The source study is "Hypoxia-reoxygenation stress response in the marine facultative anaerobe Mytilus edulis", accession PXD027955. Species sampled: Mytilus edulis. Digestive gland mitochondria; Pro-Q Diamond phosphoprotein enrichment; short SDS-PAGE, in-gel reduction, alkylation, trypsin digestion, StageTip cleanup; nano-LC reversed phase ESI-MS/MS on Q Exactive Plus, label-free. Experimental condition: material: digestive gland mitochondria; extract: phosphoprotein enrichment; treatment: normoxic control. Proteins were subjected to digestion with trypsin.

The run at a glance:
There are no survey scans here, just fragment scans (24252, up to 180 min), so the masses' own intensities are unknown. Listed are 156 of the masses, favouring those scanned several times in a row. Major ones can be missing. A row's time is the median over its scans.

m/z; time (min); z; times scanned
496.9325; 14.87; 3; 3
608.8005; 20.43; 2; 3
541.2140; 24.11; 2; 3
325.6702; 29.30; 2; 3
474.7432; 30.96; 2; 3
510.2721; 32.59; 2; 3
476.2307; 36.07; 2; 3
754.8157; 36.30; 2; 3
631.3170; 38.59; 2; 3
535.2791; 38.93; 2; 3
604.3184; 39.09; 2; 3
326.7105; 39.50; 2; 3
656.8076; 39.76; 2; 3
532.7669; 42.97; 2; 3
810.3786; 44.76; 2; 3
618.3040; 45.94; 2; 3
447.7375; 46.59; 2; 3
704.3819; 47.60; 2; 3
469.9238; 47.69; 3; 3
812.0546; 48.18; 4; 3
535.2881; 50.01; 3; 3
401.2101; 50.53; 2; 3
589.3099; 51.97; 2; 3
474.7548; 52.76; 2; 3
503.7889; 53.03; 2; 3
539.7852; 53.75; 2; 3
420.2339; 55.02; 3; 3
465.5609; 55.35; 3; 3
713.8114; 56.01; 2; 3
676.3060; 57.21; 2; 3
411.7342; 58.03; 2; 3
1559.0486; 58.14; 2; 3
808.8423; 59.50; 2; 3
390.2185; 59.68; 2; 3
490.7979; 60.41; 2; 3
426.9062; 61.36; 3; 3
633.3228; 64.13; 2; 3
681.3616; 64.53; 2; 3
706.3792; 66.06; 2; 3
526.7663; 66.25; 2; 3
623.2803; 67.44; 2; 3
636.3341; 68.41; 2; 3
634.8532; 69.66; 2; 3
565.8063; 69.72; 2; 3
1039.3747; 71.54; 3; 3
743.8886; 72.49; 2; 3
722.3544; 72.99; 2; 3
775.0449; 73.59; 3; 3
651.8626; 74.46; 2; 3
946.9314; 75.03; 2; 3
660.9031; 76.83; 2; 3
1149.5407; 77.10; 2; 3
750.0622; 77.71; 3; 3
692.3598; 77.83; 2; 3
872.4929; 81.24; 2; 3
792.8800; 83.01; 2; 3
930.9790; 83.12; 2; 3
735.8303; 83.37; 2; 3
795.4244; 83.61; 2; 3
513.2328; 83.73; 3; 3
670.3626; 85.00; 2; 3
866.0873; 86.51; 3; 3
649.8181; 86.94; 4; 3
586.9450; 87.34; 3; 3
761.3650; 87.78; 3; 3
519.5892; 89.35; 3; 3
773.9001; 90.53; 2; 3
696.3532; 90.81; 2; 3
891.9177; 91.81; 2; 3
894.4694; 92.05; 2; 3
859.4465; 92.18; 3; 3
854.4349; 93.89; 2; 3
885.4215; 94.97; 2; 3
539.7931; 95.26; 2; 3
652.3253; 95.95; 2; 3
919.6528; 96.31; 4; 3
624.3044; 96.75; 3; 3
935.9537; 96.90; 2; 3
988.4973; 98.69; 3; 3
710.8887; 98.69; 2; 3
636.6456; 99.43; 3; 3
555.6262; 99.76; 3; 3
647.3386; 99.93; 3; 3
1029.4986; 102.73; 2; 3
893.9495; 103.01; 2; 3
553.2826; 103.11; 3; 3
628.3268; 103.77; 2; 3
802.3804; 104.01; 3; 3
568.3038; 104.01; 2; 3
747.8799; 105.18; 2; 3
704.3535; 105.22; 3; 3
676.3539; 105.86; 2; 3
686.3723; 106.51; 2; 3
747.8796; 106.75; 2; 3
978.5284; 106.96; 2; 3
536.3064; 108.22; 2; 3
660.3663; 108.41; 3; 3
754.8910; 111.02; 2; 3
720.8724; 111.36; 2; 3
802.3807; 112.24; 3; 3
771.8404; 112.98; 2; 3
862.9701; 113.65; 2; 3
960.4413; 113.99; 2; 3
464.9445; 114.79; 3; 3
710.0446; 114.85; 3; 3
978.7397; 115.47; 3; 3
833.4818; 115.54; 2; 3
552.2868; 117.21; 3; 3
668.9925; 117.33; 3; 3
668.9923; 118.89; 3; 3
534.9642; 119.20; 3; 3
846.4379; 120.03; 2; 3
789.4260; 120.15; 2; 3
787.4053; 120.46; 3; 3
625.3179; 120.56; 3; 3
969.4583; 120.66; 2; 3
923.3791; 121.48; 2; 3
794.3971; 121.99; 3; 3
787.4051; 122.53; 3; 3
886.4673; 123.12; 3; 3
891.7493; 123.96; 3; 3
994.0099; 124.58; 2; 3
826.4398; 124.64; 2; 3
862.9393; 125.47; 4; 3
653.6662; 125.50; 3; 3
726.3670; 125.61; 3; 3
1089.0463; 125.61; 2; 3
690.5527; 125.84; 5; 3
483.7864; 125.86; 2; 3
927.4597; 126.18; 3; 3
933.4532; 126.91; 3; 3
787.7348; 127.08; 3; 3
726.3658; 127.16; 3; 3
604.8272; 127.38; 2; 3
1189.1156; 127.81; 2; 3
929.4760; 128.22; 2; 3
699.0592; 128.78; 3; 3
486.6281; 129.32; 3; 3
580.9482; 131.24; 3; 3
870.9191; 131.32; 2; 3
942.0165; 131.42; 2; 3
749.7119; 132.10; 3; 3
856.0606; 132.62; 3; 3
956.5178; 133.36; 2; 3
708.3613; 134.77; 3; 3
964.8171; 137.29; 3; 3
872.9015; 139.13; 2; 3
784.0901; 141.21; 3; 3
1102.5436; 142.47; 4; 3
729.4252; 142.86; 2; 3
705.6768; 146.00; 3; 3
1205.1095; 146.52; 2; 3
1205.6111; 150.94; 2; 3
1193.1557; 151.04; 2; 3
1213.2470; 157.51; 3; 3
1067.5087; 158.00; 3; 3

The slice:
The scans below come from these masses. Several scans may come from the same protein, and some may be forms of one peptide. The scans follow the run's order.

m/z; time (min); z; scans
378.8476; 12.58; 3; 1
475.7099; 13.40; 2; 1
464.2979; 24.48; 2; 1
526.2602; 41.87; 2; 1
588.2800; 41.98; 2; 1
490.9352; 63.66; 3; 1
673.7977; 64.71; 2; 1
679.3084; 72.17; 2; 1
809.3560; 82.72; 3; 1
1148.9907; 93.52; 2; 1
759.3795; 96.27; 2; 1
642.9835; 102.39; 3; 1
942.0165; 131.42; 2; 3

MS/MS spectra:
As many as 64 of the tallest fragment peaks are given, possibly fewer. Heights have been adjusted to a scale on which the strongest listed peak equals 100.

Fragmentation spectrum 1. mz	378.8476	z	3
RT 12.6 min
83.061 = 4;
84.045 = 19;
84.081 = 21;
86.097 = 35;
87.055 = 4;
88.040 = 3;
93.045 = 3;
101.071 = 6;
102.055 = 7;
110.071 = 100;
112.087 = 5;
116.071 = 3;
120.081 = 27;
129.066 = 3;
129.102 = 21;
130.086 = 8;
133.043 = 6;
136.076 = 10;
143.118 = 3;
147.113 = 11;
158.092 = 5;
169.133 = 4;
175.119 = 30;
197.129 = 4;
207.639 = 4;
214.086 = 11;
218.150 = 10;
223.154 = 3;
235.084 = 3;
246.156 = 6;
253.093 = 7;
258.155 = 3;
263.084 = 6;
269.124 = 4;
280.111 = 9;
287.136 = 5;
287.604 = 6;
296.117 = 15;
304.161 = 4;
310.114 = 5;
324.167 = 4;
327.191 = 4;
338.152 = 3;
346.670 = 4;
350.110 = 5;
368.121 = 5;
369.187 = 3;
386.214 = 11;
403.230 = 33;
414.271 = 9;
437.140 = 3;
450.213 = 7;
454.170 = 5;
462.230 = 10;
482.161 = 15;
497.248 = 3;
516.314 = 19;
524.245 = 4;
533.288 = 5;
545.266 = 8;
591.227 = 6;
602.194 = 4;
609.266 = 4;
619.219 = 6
Peaks accounted for: y1 175.12, y2 304.16, y3 403.23, y4 516.31, y5(2+) 327.19, b2 253.09, b3 368.12, b4 482.16, b5 619.22, b5(2+) 310.11, y1-17 158.09, y2-17 287.14, b2-18 235.08, b3-18 350.11, b5-17 602.19, a4 454.17, a5 591.23, E-18 immonium 84.05, L/I immonium 86.10, N immonium 87.06, D immonium 88.04, E immonium 102.06, H immonium 110.07, R-17 immonium 112.09
Hits: {"HDDNHIVER": "firm, 99%"}

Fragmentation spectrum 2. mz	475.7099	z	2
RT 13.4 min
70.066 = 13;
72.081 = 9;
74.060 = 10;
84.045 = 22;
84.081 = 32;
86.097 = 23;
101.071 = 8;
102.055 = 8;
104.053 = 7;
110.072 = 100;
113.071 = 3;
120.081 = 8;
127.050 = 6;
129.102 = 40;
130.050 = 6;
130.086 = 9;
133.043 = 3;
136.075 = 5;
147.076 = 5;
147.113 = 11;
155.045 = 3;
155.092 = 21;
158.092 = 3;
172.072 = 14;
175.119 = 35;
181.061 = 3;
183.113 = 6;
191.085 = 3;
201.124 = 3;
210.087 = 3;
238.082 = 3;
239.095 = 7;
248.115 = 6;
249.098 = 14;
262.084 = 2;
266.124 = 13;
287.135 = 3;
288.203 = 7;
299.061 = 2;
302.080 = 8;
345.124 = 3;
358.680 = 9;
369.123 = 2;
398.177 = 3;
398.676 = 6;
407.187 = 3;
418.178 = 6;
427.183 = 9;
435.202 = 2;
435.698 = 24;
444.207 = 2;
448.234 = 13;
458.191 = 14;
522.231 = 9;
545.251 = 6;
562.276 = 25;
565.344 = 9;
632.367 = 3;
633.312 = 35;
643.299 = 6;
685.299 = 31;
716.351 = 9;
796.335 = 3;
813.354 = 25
Peaks accounted for: y1 175.12, y3 435.20, y4 522.23, y5 685.30, y6 813.35, b2 266.12, y1-17 158.09, y2-17 287.14, y3-17 418.18, y6-17 796.34, y6-18(2+) 398.18, b2-18 248.12, b2-17 249.10, E-18 immonium 84.05, Q immonium 101.07, E immonium 102.06, M immonium 104.05, H immonium 110.07, Y immonium 136.08
Hits: {"HQYSMER": "firm, 99%"}

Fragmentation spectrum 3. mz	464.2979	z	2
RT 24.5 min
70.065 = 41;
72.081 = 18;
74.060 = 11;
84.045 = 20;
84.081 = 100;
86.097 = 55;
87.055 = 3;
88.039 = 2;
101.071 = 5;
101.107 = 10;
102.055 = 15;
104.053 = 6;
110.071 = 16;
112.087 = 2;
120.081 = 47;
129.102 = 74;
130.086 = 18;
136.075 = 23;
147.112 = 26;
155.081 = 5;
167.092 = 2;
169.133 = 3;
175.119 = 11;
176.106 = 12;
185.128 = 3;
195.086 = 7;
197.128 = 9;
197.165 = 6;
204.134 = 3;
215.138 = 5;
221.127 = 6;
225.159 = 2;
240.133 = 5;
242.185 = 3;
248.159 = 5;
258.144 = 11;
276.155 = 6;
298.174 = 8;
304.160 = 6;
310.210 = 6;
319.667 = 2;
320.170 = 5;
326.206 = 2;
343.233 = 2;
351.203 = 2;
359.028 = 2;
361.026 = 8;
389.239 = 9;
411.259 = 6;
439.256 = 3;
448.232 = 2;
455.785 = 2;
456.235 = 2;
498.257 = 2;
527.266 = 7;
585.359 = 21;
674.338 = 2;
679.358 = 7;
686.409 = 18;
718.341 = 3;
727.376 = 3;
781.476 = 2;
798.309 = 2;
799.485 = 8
Peaks accounted for: y1 147.11, y2 276.16, y3 389.24, y5 585.36, y6 686.41, y7 799.49, b2 242.19, b3 343.23, b7 781.48, y1-18 129.10, y1-17 130.09, y2-18 258.14, b2-17 225.16, b3-17 326.21, a1 101.11, precursor-17(2+) 455.79, internal-TPV 298.17, internal-PVI 310.21, internal-LTPV 411.26, internal-PVIE 439.26, P immonium 70.07, V immonium 72.08, T immonium 74.06, E-18 immonium 84.05, K-17 immonium 84.08, L/I immonium 86.10, E immonium 102.06
Hits: {"KLTPVIEK": "firm, 99%"}

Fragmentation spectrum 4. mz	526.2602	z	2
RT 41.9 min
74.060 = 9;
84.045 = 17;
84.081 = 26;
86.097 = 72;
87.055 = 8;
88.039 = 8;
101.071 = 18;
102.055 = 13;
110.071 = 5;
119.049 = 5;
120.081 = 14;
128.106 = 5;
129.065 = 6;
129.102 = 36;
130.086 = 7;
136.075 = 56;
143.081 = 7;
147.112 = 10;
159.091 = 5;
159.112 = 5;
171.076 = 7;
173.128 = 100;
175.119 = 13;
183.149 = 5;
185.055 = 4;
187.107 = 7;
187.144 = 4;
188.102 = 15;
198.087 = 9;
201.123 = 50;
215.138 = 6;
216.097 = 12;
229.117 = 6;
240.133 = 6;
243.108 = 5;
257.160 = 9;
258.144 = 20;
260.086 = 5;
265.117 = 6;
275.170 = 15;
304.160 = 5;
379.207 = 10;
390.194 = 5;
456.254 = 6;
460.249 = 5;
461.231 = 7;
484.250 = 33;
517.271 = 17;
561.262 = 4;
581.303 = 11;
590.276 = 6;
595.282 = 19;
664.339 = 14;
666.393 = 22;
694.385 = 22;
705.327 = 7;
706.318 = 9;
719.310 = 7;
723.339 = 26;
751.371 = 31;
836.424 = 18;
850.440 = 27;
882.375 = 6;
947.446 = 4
Peaks accounted for: y1 175.12, y3 379.21, y5 595.28, y6 723.34, y7 836.42, b2 216.10, y6-18 705.33, y6-17 706.32, b2-18 198.09, a1 87.06, a2 188.10, T immonium 74.06, E-18 immonium 84.05, L/I immonium 86.10, Q immonium 101.07, E immonium 102.06, F immonium 120.08
Hits: {"NTLQSEGFR": "firm, 99%"}

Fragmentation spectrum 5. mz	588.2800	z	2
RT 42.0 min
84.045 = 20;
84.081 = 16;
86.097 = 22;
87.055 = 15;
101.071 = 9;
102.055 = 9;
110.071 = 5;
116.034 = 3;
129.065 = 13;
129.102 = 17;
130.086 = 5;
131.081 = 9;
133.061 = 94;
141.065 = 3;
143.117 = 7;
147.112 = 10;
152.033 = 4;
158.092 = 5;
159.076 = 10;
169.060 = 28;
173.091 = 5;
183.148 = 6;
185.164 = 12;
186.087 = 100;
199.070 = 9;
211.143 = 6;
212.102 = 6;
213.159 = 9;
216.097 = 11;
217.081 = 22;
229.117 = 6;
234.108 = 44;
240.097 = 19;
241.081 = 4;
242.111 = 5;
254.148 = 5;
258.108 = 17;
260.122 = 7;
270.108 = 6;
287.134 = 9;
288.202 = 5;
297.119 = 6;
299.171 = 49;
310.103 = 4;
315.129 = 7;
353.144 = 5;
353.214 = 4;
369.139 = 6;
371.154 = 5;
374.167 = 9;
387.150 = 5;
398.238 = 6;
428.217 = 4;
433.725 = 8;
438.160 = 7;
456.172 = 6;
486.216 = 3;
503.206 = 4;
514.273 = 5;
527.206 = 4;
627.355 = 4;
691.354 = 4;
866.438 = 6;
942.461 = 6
Peaks accounted for: y1 133.06, y2 234.11, b2 186.09, b3 299.17, b4 398.24, y1-17 116.03, y2-18 216.10, y2-17 217.08, y3-18 287.13, y4-18 374.17, y5-18 503.21, b2-17 169.06, a2 158.09, internal-SA-28 131.08, internal-SA-18 141.07, internal-SA 159.08, internal-AT 173.09, internal-LV-28 185.16, internal-LV 213.16, internal-VE 229.12, internal-EQ-18 240.10, internal-SAT-18 242.11, internal-EQ 258.11, internal-SAT 260.12, internal-EQE-18 369.14, internal-EQE 387.15, internal-VEQE 486.22, E-18 immonium 84.05, L/I immonium 86.10, N immonium 87.06, Q immonium 101.07, E immonium 102.06
Hits: {"GQLVEQESATN": "firm, 99%"}

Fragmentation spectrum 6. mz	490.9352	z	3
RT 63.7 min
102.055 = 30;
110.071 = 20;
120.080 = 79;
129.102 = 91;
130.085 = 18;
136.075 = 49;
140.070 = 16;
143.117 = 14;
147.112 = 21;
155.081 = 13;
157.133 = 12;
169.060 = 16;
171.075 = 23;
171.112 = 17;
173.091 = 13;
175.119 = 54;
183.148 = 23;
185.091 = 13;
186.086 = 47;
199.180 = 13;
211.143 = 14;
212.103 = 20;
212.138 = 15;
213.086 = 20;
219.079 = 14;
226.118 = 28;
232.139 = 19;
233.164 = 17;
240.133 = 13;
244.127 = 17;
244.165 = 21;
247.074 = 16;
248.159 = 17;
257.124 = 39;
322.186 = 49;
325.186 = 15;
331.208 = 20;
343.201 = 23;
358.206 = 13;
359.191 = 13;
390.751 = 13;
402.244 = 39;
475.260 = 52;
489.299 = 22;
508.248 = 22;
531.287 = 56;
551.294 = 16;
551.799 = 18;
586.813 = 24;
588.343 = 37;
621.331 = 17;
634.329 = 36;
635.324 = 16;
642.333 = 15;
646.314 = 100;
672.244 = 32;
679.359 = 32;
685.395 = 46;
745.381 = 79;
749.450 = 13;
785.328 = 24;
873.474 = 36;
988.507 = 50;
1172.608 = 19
Peaks accounted for: y1 175.12, y2 232.14, y3 331.21, y4 402.24, y5 531.29, y6 646.31, y7 745.38, y8 873.47, y9 988.51, y10(2+) 551.29, y11(2+) 586.81, y13(2+) 679.36, b2 171.11, y12-17(2+) 642.33, a2 143.12, internal-GQA 257.12, E immonium 102.06, y10(2+) M+1 551.80
Hits: {"IGQALDKVDEAVGR": "firm, 99%"}

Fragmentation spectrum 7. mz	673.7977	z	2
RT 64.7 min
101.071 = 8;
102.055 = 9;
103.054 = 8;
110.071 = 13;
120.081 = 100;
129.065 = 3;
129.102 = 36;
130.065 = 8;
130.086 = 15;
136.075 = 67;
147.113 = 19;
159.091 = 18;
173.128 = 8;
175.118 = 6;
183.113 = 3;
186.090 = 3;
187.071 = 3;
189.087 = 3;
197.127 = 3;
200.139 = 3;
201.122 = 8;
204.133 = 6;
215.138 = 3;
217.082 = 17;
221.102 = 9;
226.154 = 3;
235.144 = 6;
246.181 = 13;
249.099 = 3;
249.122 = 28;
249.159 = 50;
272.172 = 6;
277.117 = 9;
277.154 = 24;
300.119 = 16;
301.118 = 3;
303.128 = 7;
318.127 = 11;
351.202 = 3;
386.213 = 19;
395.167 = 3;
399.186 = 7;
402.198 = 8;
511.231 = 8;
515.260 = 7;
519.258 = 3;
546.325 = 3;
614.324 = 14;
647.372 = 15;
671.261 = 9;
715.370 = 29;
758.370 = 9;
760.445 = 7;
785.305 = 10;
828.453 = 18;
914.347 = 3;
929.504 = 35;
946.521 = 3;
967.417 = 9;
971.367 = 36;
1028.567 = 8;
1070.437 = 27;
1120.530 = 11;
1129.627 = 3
Peaks accounted for: y1 147.11, y2 204.13, y3 351.20, y4 511.23, y5 671.26, y6 785.31, y7 914.35, y8 971.37, y9 1070.44, b2 277.15, y1-18 129.10, y1-17 130.09, a2 249.16, internal-GE 187.07, E immonium 102.06, F immonium 120.08, Y immonium 136.08
Hits: {"LYVGENC(+57.02)C(+57.02)FGK": "firm, 99%"}

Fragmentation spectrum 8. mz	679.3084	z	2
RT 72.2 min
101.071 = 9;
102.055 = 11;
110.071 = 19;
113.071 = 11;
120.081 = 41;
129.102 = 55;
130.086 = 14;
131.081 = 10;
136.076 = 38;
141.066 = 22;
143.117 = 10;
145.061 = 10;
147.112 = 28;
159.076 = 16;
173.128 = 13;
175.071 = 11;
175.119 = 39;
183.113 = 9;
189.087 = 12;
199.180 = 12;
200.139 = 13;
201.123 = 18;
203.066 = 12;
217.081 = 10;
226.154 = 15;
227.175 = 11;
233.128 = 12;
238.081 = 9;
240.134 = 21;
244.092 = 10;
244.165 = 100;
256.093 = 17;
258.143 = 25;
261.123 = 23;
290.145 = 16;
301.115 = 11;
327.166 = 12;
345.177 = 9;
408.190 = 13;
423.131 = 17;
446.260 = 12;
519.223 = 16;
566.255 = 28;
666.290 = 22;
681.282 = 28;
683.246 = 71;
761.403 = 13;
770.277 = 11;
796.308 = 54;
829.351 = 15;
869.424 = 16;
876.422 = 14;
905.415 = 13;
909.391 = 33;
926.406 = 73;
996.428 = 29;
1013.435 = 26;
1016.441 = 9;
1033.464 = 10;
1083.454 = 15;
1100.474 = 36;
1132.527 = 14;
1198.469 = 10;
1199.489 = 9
Peaks accounted for: y1 147.11, y2 244.17, y4 519.22, y5 666.29, y6 829.35, y7 926.41, y8 1013.44, y9 1100.47, b2 145.06, b3 258.14, b4 345.18, y1-18 129.10, y1-17 130.09, y2-18 226.15, b3-18 240.13, b4-18 327.17, internal-IS-28 173.13, internal-SS 175.07, internal-IS-18 183.11, internal-IS 201.12, internal-PY-28 233.13, internal-PY 261.12, internal-PYF 408.19, internal-FC(+57.02)D 423.13, internal-PYFC(+57.02)D 683.25, F immonium 120.08, Y immonium 136.08
Hits: {"SGISSPYFC(+57.02)DPK": "firm, 99%"}

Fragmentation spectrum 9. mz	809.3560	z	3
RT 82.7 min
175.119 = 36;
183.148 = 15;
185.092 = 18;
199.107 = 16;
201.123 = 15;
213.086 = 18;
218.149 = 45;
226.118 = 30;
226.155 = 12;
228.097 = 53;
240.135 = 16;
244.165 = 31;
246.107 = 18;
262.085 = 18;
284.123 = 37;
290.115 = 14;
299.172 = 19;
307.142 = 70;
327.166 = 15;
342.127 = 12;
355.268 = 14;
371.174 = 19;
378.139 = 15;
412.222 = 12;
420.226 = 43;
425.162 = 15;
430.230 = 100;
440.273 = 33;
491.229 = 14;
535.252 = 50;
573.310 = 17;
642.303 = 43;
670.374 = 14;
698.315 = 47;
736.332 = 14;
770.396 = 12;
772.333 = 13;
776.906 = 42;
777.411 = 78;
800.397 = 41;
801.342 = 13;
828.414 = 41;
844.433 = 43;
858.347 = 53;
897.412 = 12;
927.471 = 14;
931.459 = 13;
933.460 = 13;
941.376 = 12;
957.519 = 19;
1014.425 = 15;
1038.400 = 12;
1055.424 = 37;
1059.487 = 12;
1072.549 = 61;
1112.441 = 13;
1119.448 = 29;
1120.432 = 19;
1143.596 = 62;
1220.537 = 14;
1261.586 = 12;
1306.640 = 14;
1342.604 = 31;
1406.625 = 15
Peaks accounted for: y2 307.14, y3 420.23, y4 535.25, y5 698.32, y6 858.35, b3 355.27, b6 670.37, b8 844.43, b9 957.52, b10 1072.55, b11 1143.60, b12 1306.64, y2-17 290.12, y7-64 941.38
Hits: {"KIIEGESSLDAYN(+0.98)M(+15.99)C(+57.02)YDLC(+57.02)K": "fair, 80%", "KIIEGESSLDAYNM(+15.99)C(+57.02)YDLC(+57.02)K selected as M+1": "speculative, 10%"}

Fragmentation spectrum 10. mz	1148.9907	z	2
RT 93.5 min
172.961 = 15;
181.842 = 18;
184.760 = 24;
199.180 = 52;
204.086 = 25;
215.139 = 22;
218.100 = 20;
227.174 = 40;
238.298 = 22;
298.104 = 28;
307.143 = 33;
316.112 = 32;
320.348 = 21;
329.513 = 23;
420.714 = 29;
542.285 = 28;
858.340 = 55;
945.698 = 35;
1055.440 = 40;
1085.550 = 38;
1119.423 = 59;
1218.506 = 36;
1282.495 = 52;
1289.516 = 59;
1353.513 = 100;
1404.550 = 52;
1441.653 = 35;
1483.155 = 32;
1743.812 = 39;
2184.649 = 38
Peaks accounted for: y2 307.14, y6 858.34, y8 1119.42, y9 1282.50, y10 1353.51, b2 227.17, b5 542.29, y10-64 1289.52, y11-64 1404.55, a2 199.18, internal-EGE-18 298.10, internal-EGE 316.11
Hits: {"IIEGESSLDAYNM(+15.99)C(+57.02)YDLC(+57.02)K": "good, 90%"}

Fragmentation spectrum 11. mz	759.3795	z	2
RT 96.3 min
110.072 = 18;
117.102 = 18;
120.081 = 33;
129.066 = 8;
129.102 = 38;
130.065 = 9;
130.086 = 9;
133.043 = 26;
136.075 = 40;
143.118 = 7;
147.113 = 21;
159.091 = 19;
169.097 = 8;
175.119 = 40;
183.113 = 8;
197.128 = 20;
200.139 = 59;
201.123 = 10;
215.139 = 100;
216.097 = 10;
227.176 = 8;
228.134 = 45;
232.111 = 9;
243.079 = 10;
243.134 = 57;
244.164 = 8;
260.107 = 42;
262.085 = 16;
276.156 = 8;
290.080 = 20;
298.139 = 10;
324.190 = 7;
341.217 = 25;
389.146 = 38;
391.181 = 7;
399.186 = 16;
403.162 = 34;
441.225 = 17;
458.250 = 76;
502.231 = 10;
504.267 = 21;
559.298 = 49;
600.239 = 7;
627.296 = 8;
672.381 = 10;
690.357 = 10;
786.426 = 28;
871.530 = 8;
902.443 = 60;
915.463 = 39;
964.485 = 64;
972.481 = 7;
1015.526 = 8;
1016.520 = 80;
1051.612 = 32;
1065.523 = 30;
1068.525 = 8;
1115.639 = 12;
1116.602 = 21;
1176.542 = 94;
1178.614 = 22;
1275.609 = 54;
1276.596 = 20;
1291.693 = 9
Peaks accounted for: y1 175.12, y3 458.25, y4 559.30, y5 672.38, y6 786.43, y7 915.46, y8 1016.52, y9 1176.54, y10 1275.61, b2 243.13, b4 502.23, y3-17 441.23, b3-18 324.19, a2 215.14, internal-NL-28 200.14, internal-NL 228.13, internal-VC(+57.02)-28 232.11, internal-VC(+57.02) 260.11, internal-C(+57.02)T 262.09, C(cam) immonium 133.04, W immonium 159.09
Hits: {"EIVC(+57.02)TENLTPWR": "good, 90%"}

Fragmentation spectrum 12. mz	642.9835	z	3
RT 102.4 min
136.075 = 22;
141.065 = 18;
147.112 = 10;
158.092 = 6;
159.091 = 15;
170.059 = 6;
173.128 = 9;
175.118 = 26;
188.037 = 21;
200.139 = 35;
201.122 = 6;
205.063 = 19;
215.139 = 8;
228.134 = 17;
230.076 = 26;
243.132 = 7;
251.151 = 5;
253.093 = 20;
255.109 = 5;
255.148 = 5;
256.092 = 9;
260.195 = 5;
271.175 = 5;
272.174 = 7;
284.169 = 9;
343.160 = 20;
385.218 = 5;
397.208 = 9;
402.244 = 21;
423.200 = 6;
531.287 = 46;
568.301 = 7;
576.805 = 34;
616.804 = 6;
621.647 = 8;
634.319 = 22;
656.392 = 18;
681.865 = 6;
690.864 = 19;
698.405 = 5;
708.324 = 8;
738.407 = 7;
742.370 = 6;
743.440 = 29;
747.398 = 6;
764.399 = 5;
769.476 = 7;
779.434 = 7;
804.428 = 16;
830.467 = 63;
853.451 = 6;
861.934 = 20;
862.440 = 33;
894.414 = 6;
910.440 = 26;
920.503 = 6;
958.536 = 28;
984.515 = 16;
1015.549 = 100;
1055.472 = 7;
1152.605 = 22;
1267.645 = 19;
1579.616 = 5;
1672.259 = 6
Peaks accounted for: y1 175.12, y3 402.24, y4 531.29, y6 743.44, y7 830.47, y8 958.54, y9 1015.55, y10 1152.61, y10(2+) 576.81, y11 1267.65, y11(2+) 634.32, y12(2+) 690.86, y13(2+) 747.40, y14(2+) 804.43, y15(2+) 861.93, b2 205.06, y1-17 158.09, y2-17 271.18, y3-17 385.22, y10-17(2+) 568.30, y12-18(2+) 681.87, y13-18(2+) 738.41, b2-64 141.07, b3-64 256.09, precursor-64(3+) 621.65, internal-NL-28 200.14, internal-LE-28 215.14, internal-NL 228.13, internal-DN 230.08, internal-LE 243.13, internal-DH 253.09, internal-DNL 343.16, internal-LDHG 423.20, y15(2+) M+1 862.44
Hits: {"GM(+15.99)DNLLDHGQSVLENLR": "firm, 99%"}

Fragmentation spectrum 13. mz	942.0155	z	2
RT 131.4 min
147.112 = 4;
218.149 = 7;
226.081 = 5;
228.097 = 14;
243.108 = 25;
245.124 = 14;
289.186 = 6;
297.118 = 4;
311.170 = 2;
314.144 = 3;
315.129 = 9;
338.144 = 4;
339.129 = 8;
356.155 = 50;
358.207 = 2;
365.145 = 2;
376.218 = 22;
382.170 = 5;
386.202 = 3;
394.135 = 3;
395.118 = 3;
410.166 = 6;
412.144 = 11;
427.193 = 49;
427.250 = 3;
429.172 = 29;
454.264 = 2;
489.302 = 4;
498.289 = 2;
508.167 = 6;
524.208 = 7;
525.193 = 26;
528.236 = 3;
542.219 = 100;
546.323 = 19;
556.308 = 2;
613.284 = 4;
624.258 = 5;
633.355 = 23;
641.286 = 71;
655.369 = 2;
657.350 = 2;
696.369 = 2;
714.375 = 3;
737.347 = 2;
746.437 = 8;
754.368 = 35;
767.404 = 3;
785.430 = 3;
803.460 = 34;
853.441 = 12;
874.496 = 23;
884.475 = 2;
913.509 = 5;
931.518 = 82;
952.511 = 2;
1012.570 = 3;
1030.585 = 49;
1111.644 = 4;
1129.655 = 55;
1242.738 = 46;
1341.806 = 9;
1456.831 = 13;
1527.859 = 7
Peaks accounted for: nothing assigned
Hits: none found

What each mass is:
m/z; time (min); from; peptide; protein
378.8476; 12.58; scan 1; HDDNHIVER; Protein SSUH2 homolog (A0A8S3QBH7)
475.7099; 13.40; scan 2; HQYSMER; Protein SSUH2 homolog (A0A8S3QBH7)
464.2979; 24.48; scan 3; KLTPVIEK; ENPP1_3 (A0A8S3QI48)
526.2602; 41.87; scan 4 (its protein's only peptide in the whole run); NTLQSEGFR; SLC25A26 (A0A8S3S5B6) (rests on one peptide)
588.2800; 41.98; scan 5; GQLVEQESATN; PrlC (A0A8S3SVN8)
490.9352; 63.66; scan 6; IGQALDKVDEAVGR; ENPP1_3 (A0A8S3QI48)
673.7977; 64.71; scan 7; LYVGENC(+57.02)C(+57.02)FGK; Protein SSUH2 homolog (A0A8S3QBH7)
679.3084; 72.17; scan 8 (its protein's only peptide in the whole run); SGISSPYFC(+57.02)DPK; CTSF (A0A8S3V3S1) (rests on one peptide)
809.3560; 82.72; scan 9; KIIEGESSLDAYN(+0.98)M(+15.99)C(+57.02)YDLC(+57.02)K (uncertain); PrlC (A0A8S3SVN8)
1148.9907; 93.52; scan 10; IIEGESSLDAYNM(+15.99)C(+57.02)YDLC(+57.02)K; PrlC (A0A8S3SVN8)
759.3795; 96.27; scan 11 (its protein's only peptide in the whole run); EIVC(+57.02)TENLTPWR; PIGT (A0A8S3PQI4) (rests on one peptide)
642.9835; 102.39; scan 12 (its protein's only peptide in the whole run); GM(+15.99)DNLLDHGQSVLENLR; GOSR2 (A0A8S3Q6C9) (rests on one peptide)
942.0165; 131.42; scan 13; unassigned; -

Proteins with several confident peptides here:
- Scans 1, 2 and 7: 3 peptides of Protein SSUH2 homolog (MEDL_7578, A0A8S3QBH7). These scans cover residues 97-107, 254-262 and 308-314 of its 366 residues.
- Scans 3 and 6: 2 peptides of ENPP1_3 (MEDL_11298, A0A8S3QI48). These scans cover residues 794-801 and 1632-1645 of its 2669 residues.
- Scans 5, 9 and 10: 3 peptides of PrlC (MEDL_37954, A0A8S3SVN8). These scans cover residues 299-318 and 415-425 of its 425 residues.